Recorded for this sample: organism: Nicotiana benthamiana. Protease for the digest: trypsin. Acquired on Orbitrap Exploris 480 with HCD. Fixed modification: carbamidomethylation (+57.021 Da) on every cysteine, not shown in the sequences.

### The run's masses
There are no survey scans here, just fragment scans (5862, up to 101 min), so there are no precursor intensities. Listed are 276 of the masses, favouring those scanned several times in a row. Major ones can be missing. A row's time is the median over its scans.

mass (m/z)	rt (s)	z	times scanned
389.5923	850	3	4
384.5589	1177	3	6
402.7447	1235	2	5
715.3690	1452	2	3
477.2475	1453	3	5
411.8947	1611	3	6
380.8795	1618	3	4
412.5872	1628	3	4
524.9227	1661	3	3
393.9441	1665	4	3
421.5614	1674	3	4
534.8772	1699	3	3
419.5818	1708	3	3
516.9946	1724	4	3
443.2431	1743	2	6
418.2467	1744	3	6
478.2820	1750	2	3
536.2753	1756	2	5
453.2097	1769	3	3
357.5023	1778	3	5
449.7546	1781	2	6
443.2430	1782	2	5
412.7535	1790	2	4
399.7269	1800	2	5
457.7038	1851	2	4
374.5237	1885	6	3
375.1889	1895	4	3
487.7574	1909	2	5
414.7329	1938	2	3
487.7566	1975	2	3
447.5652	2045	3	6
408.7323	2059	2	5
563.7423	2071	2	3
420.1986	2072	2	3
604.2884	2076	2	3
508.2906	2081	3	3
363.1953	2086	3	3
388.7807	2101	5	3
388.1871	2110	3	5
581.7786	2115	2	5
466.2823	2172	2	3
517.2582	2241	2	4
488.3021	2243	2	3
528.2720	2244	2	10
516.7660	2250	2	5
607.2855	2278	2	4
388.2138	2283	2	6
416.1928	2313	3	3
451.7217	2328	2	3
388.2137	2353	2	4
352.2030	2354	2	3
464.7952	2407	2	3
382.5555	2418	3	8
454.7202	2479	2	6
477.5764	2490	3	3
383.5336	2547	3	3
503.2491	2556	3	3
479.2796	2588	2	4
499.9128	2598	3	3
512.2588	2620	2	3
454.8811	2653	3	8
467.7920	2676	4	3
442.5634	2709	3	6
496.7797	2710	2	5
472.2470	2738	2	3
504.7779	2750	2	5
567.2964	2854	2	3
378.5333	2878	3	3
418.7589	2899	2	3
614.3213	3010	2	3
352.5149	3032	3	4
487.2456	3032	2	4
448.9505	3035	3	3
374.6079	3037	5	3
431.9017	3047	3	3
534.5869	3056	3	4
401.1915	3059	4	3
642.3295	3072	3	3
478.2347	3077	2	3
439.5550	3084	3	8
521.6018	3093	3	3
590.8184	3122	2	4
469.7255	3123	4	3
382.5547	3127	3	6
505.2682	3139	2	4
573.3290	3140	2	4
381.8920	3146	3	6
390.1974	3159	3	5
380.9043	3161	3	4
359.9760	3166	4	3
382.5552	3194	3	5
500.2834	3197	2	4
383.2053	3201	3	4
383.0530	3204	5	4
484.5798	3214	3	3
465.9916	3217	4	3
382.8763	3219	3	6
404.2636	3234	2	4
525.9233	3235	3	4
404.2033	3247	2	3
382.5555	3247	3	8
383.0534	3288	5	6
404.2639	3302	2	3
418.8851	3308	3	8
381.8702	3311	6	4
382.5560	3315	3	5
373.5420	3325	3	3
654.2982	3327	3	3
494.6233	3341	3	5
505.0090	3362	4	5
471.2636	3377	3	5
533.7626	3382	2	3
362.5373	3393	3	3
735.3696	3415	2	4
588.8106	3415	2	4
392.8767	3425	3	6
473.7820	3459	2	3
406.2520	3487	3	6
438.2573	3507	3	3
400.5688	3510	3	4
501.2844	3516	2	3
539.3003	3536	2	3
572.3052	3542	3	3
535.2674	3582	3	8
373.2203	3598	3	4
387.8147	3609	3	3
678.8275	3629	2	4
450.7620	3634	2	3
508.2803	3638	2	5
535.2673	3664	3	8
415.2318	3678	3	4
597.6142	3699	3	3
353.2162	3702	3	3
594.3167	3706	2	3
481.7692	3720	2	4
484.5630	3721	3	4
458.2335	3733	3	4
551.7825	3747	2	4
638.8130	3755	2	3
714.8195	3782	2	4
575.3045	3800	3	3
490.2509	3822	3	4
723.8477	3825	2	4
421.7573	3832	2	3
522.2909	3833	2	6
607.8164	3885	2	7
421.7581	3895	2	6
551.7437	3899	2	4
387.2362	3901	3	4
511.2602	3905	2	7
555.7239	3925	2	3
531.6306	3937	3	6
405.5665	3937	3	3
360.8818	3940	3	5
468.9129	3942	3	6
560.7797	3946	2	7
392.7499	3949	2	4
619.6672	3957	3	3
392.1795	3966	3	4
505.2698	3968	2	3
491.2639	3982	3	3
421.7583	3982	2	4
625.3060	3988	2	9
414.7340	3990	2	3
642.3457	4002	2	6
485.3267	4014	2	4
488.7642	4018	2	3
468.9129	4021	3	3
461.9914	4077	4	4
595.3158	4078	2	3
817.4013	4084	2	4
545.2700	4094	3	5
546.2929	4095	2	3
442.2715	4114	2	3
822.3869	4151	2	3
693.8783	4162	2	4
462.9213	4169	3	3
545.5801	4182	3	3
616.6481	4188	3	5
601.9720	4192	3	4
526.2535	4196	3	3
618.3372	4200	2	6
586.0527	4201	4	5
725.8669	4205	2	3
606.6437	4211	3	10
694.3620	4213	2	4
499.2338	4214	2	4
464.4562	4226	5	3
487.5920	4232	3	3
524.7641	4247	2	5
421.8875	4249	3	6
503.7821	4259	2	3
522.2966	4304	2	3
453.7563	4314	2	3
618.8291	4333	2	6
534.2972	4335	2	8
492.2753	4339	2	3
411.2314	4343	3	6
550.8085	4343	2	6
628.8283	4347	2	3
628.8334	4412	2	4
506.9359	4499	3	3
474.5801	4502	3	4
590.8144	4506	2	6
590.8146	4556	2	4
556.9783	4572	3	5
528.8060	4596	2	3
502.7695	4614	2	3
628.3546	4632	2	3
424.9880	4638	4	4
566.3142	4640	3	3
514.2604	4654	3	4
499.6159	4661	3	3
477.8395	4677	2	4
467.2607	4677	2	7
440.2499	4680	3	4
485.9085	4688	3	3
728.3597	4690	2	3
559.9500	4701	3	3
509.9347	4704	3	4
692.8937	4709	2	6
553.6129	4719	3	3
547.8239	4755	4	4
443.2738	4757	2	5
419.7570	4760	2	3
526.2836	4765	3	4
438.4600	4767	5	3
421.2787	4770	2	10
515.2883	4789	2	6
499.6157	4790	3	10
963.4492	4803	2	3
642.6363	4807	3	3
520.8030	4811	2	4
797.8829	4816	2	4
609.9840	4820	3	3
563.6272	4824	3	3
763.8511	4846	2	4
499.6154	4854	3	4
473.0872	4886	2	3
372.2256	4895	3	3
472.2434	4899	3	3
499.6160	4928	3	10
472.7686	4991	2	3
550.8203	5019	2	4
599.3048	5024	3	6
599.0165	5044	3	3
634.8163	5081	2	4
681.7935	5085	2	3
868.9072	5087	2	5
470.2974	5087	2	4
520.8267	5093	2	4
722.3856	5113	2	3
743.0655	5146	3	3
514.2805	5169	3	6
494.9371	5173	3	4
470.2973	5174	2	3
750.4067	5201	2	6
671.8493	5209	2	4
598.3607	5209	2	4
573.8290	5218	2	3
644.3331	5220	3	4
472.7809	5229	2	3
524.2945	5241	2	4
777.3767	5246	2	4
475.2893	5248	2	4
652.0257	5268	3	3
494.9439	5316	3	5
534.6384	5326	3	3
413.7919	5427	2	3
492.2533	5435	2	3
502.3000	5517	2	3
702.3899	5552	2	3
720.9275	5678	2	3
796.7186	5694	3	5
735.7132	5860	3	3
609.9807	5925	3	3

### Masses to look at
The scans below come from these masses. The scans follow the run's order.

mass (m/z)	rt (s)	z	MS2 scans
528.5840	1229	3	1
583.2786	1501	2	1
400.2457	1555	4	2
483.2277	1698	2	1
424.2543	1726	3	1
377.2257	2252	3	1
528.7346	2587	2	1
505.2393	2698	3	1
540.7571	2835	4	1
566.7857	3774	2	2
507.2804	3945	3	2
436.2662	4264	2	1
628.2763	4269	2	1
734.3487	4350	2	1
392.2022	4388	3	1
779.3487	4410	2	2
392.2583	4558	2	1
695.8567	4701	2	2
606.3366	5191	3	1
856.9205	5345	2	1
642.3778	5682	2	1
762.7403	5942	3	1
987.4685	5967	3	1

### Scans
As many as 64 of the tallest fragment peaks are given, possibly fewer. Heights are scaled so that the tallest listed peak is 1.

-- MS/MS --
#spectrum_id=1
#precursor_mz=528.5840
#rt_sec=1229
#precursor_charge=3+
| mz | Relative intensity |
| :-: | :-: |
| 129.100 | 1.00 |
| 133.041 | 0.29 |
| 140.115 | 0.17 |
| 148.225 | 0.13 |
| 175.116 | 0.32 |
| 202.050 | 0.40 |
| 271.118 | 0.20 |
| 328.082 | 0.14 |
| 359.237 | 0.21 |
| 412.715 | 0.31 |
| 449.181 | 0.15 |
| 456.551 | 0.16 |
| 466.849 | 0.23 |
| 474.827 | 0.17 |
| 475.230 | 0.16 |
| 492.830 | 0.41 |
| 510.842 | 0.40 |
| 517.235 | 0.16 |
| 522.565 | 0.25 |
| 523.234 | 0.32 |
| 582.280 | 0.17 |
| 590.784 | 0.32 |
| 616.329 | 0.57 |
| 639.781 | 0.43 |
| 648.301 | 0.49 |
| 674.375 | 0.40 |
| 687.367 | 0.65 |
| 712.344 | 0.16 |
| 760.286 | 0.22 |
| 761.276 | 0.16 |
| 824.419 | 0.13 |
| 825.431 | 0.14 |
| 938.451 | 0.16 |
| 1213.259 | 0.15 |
Match: CKDGNANHAQEALR
Est. probability: 0.99
Fragment matches: 687.367 is y6, 616.329 is y5, 648.301 is y12++, 639.781 is y12-NH3++, 590.784 is y11++, 175.116 is y1, 412.715 is y7++, 133.041 is a1, 522.565 is parent-H2O+++, 760.286 is b7, 359.237 is y3, 271.118 is b2-H2O, 582.280 is y11-NH3++, 938.451 is y8, 712.344 is y13++, 475.230 is y13+++, 449.181 is b8++, 824.419 is y7

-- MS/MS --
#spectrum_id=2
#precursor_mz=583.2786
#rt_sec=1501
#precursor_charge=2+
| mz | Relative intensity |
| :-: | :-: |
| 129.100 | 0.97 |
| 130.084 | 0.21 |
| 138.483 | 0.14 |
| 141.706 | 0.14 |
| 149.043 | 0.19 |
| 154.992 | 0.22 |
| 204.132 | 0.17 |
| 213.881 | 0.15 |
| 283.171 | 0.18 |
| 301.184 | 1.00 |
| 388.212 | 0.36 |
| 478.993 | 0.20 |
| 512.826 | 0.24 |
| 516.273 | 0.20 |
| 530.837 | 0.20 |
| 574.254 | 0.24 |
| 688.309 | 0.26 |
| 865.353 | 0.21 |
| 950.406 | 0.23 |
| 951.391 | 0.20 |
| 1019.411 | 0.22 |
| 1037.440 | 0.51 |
Match: KSDFGDGASPGK
Est. probability: 0.99
Fragment matches: 301.184 is y3, 129.100 is y1-H2O, 1037.440 is y11, 388.212 is y4, 688.309 is y8, 574.254 is parent-H2O++, 950.406 is y10, 1019.411 is b11, 865.353 is b9, 130.084 is y1-NH3, 516.273 is y6, 283.171 is y3-H2O, 204.132 is y2

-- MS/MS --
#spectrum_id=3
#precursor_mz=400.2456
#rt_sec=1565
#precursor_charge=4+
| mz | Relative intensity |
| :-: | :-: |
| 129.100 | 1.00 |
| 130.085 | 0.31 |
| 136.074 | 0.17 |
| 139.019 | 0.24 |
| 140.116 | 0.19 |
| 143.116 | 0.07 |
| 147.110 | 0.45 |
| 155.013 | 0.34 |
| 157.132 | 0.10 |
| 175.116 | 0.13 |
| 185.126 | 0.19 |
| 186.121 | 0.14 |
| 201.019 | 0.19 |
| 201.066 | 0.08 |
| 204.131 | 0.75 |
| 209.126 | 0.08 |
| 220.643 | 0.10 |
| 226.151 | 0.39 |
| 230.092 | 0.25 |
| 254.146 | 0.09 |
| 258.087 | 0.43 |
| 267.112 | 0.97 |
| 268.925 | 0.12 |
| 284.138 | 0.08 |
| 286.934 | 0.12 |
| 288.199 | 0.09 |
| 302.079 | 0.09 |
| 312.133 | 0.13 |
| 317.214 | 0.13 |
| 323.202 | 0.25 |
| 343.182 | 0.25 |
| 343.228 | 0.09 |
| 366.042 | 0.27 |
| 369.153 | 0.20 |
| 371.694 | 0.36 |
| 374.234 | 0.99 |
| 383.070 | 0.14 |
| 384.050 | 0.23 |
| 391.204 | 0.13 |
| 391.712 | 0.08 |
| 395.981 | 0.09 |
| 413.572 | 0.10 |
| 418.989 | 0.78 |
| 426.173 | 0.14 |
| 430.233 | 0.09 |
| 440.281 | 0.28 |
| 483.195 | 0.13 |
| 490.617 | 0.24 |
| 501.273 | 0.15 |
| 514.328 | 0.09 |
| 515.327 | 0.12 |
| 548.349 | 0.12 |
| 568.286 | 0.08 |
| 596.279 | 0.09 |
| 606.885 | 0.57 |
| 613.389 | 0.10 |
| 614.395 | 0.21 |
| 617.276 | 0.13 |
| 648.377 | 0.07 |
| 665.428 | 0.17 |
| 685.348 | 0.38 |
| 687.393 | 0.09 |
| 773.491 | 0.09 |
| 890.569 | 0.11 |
Match: KPCPPKPKPKPPVK
Est. probability: 0.99
Fragment matches: 129.100 is y1-H2O, 606.885 is y11++, 147.110 is y1, 226.151 is b2, 130.085 is y1-NH3, 440.281 is y4, 490.617 is y13+++, 369.153 is b3-NH3, 665.428 is y6, 890.569 is y8, 220.643 is y4++, 395.981 is parent-NH3++++, 343.228 is y3, 209.126 is b2-NH3

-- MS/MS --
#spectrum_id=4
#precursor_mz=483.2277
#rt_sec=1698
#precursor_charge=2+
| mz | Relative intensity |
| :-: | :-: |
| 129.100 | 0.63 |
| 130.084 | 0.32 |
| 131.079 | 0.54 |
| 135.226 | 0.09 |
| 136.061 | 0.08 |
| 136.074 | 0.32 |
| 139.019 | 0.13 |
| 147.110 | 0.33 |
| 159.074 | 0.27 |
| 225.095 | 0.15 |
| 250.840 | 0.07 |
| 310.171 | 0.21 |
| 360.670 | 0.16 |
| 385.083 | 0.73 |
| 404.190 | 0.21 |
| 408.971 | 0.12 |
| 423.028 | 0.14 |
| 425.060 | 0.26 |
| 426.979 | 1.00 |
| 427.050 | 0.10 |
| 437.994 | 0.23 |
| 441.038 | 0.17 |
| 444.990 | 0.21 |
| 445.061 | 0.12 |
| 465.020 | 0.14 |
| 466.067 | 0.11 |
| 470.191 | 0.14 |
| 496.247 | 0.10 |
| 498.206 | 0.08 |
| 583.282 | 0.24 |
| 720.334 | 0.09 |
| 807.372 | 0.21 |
Match: SASHSWYK
Est. probability: 0.99
Fragment matches: 129.100 is y1-H2O, 131.079 is a2, 147.110 is y1, 130.084 is y1-NH3, 136.074 is Y immonium, 159.074 is b2, 583.282 is y4, 310.171 is y2, 807.372 is y6, 404.190 is y6++, 360.670 is y5++, 225.095 is internal-SH, 470.191 is b5, 496.247 is y3, 720.334 is y5

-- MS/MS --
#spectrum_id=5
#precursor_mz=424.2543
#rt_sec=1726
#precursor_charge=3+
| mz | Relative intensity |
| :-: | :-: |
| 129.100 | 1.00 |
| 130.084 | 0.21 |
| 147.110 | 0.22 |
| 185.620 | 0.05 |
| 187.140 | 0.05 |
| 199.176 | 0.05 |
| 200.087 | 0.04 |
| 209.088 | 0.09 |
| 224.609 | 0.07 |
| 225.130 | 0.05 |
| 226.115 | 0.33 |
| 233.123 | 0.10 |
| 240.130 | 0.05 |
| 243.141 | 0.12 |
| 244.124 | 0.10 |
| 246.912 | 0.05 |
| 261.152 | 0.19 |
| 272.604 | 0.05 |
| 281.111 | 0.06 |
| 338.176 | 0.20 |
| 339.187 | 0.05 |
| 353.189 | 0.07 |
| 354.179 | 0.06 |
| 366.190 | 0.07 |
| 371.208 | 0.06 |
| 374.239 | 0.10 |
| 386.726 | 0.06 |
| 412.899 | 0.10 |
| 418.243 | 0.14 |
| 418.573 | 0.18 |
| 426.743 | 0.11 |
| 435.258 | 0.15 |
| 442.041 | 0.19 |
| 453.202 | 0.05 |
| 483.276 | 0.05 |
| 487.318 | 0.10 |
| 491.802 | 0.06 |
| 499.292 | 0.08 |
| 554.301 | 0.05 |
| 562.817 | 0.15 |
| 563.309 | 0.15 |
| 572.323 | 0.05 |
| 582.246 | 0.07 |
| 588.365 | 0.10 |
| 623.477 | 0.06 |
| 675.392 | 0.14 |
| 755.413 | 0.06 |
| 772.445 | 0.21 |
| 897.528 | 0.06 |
Match: KQNKPSTLLNK
Est. probability: 0.99
Fragment matches: 129.100 is y1-H2O, 147.110 is y1, 130.084 is y1-NH3, 772.445 is y7, 261.152 is y2, 418.573 is parent-NH3+++, 562.817 is b10++, 563.309 is y10-NH3++, 418.243 is parent-H2O+++, 675.392 is y6, 243.141 is y2-H2O, 487.318 is y4, 374.239 is y3, 588.365 is y5, 244.124 is y2-NH3, 499.292 is b4, 353.189 is b3-H2O, 386.726 is y7++, 755.413 is y7-NH3, 240.130 is b2-NH3, 554.301 is b10-NH3++

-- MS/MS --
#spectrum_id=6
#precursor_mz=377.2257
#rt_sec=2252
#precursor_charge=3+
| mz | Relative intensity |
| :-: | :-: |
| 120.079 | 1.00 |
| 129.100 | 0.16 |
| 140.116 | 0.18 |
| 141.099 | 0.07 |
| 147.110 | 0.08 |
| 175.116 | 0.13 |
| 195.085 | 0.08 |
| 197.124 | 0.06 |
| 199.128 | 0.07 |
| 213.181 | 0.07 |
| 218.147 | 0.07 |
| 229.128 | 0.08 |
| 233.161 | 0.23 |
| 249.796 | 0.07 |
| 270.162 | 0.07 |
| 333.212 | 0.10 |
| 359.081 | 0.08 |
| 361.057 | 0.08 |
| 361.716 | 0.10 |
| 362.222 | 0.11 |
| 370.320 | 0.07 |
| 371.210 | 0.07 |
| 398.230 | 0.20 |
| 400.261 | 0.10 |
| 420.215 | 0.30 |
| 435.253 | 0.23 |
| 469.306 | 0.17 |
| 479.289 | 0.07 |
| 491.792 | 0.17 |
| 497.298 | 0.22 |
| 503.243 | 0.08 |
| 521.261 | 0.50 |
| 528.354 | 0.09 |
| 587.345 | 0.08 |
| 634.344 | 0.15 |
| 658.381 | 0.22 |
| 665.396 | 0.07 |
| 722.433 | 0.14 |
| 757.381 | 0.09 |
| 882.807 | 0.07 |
Match: FLFGHKRPK
Est. probability: 0.99
Fragment matches: 120.079 is F immonium, 233.161 is a2, 435.253 is y7++, 491.792 is y8++, 129.100 is y1-H2O, 722.433 is y6, 400.261 is y3, 333.212 is y5++, 361.716 is y6++, 528.354 is y4, 147.110 is y1

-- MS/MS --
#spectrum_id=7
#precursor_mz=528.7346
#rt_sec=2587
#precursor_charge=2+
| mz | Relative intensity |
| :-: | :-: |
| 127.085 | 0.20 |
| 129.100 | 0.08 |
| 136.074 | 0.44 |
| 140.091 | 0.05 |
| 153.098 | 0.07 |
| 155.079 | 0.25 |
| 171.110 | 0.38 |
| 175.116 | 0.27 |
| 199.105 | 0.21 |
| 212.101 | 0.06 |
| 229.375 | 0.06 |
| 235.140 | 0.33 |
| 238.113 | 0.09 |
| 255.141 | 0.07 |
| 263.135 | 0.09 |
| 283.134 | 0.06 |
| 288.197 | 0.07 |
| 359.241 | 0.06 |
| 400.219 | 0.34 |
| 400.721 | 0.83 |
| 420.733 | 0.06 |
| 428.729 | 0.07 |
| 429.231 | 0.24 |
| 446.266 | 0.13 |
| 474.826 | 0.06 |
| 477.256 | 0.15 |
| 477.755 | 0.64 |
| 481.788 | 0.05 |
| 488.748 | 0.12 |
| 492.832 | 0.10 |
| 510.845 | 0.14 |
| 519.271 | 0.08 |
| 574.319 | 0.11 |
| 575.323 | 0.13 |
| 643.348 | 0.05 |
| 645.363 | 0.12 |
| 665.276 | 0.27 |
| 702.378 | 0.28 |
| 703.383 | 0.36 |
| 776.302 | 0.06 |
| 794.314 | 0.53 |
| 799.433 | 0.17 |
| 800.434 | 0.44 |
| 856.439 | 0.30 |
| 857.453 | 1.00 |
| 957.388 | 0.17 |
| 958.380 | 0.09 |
Match: VYEGCCLR
Est. probability: 0.98
Fragment matches: 794.314 is y6, 136.074 is Y immonium, 235.140 is a2, 175.116 is y1, 665.276 is y5, 263.135 is b2, 288.197 is y2, 776.302 is y6-H2O

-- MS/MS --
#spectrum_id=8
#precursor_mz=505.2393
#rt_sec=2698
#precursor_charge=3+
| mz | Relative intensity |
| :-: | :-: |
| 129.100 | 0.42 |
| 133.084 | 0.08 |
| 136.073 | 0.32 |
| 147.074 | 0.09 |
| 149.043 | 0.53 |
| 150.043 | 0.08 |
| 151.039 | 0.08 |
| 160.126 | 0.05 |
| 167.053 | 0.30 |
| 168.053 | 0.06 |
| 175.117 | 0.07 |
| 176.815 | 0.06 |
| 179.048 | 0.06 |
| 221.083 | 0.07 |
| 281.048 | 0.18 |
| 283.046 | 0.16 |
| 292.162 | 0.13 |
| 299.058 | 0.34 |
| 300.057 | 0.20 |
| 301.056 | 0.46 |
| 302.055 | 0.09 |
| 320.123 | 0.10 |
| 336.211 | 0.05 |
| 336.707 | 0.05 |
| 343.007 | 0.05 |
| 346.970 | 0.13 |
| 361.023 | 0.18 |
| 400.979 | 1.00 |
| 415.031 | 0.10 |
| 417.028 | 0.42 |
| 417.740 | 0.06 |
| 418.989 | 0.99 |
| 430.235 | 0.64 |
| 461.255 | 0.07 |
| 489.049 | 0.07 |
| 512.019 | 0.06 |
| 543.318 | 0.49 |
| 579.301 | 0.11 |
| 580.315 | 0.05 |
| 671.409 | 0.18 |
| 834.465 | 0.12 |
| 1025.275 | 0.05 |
Match: unidentified

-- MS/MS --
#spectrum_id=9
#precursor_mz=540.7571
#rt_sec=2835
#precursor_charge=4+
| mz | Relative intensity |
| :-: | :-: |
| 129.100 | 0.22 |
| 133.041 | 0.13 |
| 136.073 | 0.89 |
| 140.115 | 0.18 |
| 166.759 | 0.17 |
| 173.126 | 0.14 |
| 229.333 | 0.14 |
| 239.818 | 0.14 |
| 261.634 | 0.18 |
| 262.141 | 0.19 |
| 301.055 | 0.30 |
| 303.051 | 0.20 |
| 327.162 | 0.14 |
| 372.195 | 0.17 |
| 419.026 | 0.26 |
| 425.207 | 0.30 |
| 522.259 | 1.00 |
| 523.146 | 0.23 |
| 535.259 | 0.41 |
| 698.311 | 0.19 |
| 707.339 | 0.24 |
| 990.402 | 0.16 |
Match: RGASYYNCKPGAQANPYSR
Est. probability: 0.90
Fragment matches: 522.259 is y4, 136.073 is Y immonium, 535.259 is b5, 425.207 is y3, 707.339 is y6, 698.311 is b6, 261.634 is y4++, 372.195 is b4, 133.041 is C(cam) immonium

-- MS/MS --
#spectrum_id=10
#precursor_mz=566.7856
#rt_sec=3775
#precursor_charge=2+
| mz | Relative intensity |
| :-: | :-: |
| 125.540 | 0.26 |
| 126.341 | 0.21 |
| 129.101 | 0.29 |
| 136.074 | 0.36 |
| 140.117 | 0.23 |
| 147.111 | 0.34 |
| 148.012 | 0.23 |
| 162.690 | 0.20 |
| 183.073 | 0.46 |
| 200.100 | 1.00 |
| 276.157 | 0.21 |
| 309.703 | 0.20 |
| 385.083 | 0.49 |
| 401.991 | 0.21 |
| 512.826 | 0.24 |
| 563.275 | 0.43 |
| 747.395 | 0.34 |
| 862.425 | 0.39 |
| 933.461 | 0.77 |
Match: AQADAITWEK
Est. probability: 0.99
Fragment matches: 200.100 is b2, 933.461 is y8, 183.073 is b2-NH3, 563.275 is y4, 862.425 is y7, 147.111 is y1, 747.395 is y6, 129.101 is y1-H2O, 276.157 is y2

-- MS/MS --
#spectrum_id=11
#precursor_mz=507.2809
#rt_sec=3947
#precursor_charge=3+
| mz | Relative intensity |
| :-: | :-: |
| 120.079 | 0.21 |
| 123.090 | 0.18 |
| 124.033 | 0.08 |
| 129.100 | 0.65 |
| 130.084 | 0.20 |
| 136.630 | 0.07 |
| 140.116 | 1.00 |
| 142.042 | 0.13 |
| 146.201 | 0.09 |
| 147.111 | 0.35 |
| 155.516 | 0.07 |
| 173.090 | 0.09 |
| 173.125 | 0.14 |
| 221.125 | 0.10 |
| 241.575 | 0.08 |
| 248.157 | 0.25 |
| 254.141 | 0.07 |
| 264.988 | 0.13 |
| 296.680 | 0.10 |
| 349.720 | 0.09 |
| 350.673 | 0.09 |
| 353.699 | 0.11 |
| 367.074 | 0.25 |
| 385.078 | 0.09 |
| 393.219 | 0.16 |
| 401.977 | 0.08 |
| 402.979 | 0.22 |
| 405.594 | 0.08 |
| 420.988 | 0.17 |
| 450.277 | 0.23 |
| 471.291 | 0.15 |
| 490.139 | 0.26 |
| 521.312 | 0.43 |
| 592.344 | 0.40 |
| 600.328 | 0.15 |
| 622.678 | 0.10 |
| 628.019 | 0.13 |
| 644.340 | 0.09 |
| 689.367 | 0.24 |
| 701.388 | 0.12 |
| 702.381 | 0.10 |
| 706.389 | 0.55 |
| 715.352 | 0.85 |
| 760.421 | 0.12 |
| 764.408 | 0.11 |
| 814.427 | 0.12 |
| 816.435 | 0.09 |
Match: KGITAEDVNAAFRK
Est. probability: 0.99
Fragment matches: 715.352 is b7, 129.100 is y1-H2O, 706.389 is y6, 521.312 is y4, 592.344 is y5, 147.111 is y1, 689.367 is y6-NH3, 450.277 is y3, 120.079 is F immonium, 130.084 is y1-NH3, 600.328 is b6, 471.291 is b5, 814.427 is b8, 353.699 is y6++, 296.680 is y5++

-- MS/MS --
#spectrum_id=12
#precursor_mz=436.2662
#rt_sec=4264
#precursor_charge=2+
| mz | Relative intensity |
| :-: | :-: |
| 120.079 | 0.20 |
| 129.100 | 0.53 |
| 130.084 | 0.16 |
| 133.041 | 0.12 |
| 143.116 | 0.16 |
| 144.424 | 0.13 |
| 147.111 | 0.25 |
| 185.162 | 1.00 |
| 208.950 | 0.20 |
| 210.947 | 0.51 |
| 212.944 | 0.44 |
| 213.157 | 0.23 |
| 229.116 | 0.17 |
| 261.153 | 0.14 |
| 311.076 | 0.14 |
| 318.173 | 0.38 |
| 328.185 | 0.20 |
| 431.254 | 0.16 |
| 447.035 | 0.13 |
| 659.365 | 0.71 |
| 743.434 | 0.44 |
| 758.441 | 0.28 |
Match: IVDIIGNK
Est. probability: 0.85
Competing matches: IVDLIGNK 0.10
The sequence fits with Ile and with Leu.
Fragment matches, taking the likeliest candidate: 185.162 is a2, 659.365 is y6, 129.100 is y1-H2O, 318.173 is y3, 758.441 is y7, 147.111 is y1, 213.157 is b2, 328.185 is b3, 229.116 is internal-DI, 130.084 is y1-NH3, 431.254 is y4, 261.153 is y2

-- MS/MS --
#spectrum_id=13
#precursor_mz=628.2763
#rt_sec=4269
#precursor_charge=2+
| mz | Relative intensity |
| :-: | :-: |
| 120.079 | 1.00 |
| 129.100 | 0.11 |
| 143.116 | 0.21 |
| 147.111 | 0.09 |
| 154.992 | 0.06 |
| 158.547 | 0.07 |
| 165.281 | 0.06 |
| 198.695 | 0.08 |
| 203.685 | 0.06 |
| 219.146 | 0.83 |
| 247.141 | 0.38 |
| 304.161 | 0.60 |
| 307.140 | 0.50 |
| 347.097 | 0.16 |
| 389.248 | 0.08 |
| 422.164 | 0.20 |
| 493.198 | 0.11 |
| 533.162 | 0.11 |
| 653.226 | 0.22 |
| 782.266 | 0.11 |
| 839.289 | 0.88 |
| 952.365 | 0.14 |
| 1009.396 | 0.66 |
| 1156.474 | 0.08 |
Match: VFGIGECADCK
Est. probability: 0.99
Fragment matches: 120.079 is F immonium, 839.289 is y7, 219.146 is a2, 1009.396 is y9, 304.161 is b3, 307.140 is y2, 247.141 is b2, 653.226 is y5, 422.164 is y3, 347.097 is internal-GEC, 952.365 is y8, 129.100 is y1-H2O, 493.198 is y4, 782.266 is y6, 147.111 is y1, 1156.474 is y10

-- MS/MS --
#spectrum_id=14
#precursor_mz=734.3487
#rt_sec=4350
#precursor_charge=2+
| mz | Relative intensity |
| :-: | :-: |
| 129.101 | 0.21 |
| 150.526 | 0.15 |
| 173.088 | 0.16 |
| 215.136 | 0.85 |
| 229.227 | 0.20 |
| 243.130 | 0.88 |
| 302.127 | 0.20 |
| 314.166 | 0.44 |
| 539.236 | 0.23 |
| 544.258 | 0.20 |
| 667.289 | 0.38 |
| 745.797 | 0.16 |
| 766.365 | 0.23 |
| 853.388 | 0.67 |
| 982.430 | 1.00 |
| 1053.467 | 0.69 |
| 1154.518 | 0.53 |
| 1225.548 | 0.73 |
Match: LEATAESVQCFGR
Est. probability: 0.99
Fragment matches: 982.430 is y8, 243.130 is b2, 215.136 is a2, 1225.548 is y11, 1053.467 is y9, 853.388 is y7, 1154.518 is y10, 314.166 is b3, 667.289 is y5, 539.236 is y4, 766.365 is y6, 173.088 is internal-AT

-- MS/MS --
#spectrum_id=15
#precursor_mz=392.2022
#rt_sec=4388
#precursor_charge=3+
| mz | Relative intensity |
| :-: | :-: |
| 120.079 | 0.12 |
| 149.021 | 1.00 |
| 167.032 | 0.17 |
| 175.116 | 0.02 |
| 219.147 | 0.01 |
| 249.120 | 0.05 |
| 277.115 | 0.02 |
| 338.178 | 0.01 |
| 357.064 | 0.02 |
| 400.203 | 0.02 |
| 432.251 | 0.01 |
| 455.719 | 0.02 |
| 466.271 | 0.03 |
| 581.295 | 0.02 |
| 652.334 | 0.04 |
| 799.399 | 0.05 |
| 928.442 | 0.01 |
Match: VFEFADKYR
Est. probability: 0.99
Fragment matches: 120.079 is F immonium, 799.399 is y6, 652.334 is y5, 466.271 is y3, 455.719 is y7-H2O++, 581.295 is y4, 400.203 is y6++, 175.116 is y1, 219.147 is a2, 338.178 is y2, 928.442 is y7

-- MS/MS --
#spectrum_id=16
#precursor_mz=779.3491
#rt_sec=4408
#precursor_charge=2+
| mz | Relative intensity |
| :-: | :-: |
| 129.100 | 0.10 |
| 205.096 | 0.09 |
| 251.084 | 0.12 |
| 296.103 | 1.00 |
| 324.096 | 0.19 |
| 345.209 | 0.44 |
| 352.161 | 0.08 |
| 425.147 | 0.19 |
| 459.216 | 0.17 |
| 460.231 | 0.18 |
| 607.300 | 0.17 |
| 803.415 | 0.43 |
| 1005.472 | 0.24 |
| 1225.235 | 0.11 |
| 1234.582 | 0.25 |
Match: CYTQSDPVFDPTK
Est. probability: 0.99
Fragment matches: 296.103 is a2, 345.209 is y3, 803.415 is y7, 1234.582 is y11, 1005.472 is y9, 324.096 is b2, 425.147 is b3, 460.231 is y4, 607.300 is y5, 459.216 is internal-DPVF, 129.100 is y1-H2O

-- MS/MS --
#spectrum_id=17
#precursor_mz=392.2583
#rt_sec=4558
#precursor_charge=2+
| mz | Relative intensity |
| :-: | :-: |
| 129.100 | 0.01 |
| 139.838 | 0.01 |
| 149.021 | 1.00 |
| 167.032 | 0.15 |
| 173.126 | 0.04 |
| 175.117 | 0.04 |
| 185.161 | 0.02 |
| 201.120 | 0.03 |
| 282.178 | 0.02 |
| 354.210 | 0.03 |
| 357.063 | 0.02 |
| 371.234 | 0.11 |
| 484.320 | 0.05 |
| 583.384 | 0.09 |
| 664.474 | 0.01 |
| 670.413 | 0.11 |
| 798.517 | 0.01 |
Match: LSVIPVR
Est. probability: 0.95
Fragment matches: 670.413 is y6, 371.234 is y3, 583.384 is y5, 484.320 is y4, 173.126 is a2, 175.117 is y1, 354.210 is y3-NH3, 201.120 is b2, 282.178 is b3-H2O

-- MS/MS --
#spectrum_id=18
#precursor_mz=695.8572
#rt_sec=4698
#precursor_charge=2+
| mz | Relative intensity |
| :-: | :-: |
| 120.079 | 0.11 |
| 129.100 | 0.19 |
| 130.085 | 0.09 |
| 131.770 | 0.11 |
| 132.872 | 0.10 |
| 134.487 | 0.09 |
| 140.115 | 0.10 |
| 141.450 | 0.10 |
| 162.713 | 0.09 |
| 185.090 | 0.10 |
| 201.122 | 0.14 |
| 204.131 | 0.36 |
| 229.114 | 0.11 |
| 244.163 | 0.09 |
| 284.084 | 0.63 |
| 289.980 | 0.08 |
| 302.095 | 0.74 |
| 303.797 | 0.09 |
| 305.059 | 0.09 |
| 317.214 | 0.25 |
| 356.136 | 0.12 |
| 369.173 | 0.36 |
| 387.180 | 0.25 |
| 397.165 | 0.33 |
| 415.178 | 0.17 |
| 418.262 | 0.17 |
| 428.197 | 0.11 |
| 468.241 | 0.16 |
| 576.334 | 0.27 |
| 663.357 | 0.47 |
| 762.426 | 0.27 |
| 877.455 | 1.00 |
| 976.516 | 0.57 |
Match: EGDLVDVSGTTIGK
Est. probability: 0.99
Fragment matches: 877.455 is y9, 302.095 is b3, 284.084 is b3-H2O, 976.516 is y10, 663.357 is y7, 204.131 is y2, 397.165 is b4-H2O, 576.334 is y6, 762.426 is y8, 387.180 is a4, 317.214 is y3, 129.100 is y1-H2O, 415.178 is b4, 418.262 is y4, 201.122 is internal-DL-CO, 229.114 is internal-DL, 130.085 is y1-NH3

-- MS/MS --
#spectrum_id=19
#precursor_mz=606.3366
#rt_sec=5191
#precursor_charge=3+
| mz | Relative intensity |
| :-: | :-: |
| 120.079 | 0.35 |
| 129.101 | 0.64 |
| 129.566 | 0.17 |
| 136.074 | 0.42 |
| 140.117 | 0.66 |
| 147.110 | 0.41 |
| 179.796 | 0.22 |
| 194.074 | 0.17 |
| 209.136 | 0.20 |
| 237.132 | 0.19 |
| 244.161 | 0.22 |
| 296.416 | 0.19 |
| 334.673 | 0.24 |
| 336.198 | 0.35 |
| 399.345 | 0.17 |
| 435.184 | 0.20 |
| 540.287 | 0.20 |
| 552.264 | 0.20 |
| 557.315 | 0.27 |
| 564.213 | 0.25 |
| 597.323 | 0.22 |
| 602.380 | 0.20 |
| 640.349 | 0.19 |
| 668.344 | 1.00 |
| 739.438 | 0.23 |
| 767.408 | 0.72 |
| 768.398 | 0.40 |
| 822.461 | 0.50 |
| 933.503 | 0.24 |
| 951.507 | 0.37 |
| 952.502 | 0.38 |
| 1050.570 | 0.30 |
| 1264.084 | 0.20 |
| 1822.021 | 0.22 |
Match: HVVFGQVVEGYDVIKK
Est. probability: 0.99
Fragment matches: 668.344 is b6, 767.408 is b7, 129.101 is y1-H2O, 822.461 is y7, 136.074 is Y immonium, 147.110 is y1, 951.507 is y8, 336.198 is b3, 120.079 is F immonium, 1050.570 is y9, 334.673 is b6++, 602.380 is y5, 209.136 is a2, 435.184 is internal-GYDV, 540.287 is b5, 237.132 is b2, 640.349 is a6

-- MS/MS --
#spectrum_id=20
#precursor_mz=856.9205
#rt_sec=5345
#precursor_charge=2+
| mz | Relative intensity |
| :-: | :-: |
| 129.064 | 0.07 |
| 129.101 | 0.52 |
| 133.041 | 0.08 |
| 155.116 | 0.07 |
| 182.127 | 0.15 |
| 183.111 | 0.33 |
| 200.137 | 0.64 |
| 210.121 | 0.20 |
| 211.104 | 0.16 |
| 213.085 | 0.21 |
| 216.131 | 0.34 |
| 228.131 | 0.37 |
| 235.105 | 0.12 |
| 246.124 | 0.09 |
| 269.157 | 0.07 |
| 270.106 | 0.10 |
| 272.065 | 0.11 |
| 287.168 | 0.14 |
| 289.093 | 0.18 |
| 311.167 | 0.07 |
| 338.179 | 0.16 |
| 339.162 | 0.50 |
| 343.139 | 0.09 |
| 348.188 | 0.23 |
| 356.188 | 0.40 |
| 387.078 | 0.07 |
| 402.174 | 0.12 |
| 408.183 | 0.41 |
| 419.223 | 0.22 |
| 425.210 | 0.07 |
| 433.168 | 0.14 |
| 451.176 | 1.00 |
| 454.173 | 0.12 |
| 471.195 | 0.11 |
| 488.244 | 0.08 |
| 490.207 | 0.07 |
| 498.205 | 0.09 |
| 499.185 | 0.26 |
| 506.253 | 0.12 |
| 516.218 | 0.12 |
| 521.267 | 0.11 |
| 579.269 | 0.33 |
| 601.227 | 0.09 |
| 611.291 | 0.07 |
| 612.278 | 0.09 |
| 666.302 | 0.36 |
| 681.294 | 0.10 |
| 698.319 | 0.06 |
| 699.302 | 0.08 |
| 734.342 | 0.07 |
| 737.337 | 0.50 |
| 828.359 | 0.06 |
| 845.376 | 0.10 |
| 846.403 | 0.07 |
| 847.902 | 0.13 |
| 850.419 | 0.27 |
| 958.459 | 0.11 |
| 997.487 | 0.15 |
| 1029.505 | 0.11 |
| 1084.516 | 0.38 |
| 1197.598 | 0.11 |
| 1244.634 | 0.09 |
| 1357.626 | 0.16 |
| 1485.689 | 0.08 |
Match: unassigned

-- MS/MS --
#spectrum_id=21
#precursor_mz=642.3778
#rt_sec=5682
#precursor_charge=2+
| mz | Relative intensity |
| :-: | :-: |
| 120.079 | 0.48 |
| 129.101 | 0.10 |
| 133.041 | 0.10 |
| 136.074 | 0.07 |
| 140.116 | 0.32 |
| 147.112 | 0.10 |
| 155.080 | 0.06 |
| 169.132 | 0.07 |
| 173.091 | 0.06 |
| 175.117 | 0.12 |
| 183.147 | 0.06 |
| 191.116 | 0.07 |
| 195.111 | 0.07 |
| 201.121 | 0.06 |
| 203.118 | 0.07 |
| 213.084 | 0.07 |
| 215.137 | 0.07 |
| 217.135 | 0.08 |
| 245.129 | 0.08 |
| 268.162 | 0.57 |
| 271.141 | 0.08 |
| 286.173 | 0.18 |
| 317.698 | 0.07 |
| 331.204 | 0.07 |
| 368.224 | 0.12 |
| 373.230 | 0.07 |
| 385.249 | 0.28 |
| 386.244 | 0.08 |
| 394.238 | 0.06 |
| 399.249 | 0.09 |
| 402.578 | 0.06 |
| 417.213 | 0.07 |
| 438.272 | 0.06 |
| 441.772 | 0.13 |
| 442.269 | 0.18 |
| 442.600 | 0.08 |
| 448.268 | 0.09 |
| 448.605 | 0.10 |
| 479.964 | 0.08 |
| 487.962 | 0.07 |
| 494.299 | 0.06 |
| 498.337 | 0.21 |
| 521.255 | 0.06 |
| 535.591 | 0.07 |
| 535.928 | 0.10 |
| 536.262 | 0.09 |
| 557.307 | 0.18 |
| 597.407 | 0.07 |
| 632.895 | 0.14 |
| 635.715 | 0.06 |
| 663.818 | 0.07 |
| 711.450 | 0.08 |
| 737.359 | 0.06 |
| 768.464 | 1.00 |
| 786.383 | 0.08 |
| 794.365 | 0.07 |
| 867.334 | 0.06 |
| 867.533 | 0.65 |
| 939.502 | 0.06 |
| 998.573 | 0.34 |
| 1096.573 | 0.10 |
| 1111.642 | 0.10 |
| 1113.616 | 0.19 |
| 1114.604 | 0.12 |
Match: ATLMVGNVLPLR
Est. probability: 0.99
Fragment matches: 768.464 is y7, 867.533 is y8, 268.162 is b3-H2O, 998.573 is y9, 385.249 is y3, 498.337 is y4, 286.173 is b3, 175.117 is y1, 368.224 is y3-NH3, 1111.642 is y10, 245.129 is internal-LM, 217.135 is internal-LM-CO, 711.450 is y6, 597.407 is y5, 417.213 is b4, 215.137 is internal-TL, 155.080 is b2-H2O, 173.091 is b2

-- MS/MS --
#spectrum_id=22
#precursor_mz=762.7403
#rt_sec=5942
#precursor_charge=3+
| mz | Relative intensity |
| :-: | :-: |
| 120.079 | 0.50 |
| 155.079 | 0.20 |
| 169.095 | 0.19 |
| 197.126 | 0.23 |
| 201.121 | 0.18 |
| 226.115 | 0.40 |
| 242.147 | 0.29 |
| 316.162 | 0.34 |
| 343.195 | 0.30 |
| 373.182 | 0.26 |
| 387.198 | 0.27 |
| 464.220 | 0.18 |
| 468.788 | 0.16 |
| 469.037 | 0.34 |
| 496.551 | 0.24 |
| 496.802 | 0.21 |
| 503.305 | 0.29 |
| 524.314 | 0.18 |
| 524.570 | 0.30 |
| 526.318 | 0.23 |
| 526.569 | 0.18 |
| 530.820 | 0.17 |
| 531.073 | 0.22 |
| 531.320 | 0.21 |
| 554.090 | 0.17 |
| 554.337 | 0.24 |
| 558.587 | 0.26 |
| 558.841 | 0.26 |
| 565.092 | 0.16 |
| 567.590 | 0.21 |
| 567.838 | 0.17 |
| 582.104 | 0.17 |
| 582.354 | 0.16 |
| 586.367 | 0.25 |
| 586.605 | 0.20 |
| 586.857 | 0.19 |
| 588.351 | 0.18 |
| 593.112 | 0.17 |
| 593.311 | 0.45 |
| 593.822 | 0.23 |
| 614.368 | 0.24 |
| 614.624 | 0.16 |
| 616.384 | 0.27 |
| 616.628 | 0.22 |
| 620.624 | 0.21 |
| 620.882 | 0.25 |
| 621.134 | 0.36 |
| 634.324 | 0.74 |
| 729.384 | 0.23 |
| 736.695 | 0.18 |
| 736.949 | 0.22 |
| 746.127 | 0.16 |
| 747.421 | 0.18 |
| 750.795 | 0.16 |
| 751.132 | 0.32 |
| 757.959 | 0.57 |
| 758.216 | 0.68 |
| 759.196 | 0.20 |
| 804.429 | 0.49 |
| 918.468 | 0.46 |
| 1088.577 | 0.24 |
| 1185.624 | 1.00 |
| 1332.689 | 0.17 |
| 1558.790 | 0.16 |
Match: AAVTPAFAPQFPGLNGLGISMAR
Est. probability: 0.99
Fragment matches: 1185.624 is y12, 634.324 is y6, 120.079 is F immonium, 804.429 is y8, 918.468 is y9, 593.311 is y12++, 316.162 is internal-PAF, 343.195 is b4, 242.147 is b3, 387.198 is internal-PAFA, 373.182 is internal-PQF, 1088.577 is y11, 729.384 is b8, 464.220 is y4, 1332.689 is y13

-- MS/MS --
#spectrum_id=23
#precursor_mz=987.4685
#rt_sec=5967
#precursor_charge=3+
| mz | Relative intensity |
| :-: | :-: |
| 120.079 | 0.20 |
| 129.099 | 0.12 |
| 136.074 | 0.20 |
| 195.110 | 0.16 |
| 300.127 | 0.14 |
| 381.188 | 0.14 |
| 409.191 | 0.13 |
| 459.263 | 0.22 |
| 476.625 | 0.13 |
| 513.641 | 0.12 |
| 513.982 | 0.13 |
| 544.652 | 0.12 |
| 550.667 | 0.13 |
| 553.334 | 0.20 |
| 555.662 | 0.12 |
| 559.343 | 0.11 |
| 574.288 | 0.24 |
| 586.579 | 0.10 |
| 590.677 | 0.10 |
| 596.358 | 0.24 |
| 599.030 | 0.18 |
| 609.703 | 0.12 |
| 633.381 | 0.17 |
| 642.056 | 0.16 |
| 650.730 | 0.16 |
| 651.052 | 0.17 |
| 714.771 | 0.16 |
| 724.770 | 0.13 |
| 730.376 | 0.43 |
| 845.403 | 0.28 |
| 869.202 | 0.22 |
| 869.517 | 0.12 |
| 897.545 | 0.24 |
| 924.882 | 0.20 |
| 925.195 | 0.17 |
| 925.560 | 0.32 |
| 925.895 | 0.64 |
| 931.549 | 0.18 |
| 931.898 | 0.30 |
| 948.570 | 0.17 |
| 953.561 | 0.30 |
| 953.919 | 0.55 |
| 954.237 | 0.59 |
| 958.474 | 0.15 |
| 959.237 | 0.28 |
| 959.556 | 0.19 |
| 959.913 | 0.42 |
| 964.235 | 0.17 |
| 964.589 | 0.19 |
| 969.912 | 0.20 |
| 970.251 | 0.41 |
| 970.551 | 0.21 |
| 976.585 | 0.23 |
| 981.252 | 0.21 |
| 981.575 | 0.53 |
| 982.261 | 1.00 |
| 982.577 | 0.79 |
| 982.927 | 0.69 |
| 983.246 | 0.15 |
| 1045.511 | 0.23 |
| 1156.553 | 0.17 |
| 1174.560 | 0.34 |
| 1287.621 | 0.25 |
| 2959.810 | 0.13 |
Match: GFGFVTYSSAEEVNNAIESLDGVDLNGR
Est. probability: 0.90
Fragment matches: 730.376 is y7, 1174.560 is y11, 845.403 is y8, 574.288 is y5, 1045.511 is y10, 459.263 is y4, 136.074 is Y immonium, 120.079 is F immonium, 1156.553 is y11-H2O

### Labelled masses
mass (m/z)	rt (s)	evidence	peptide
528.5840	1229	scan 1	CKDGNANHAQEALR
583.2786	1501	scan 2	KSDFGDGASPGK
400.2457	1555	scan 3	KPCPPKPKPKPPVK
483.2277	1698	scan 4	SASHSWYK
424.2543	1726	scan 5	KQNKPSTLLNK
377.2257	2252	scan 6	FLFGHKRPK
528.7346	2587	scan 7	VYEGCCLR
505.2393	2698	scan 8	unknown
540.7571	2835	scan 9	RGASYYNCKPGAQANPYSR
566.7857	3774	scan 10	AQADAITWEK
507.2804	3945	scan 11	KGITAEDVNAAFRK
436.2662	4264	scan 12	IVDIIGNK
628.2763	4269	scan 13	VFGIGECADCK
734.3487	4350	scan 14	LEATAESVQCFGR
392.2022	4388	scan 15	VFEFADKYR
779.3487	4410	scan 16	CYTQSDPVFDPTK
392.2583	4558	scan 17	LSVIPVR
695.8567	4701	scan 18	EGDLVDVSGTTIGK
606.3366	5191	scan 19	HVVFGQVVEGYDVIKK
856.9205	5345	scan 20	unknown
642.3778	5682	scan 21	ATLMVGNVLPLR
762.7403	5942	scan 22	AAVTPAFAPQFPGLNGLGISMAR
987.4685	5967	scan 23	GFGFVTYSSAEEVNNAIESLDGVDLNGR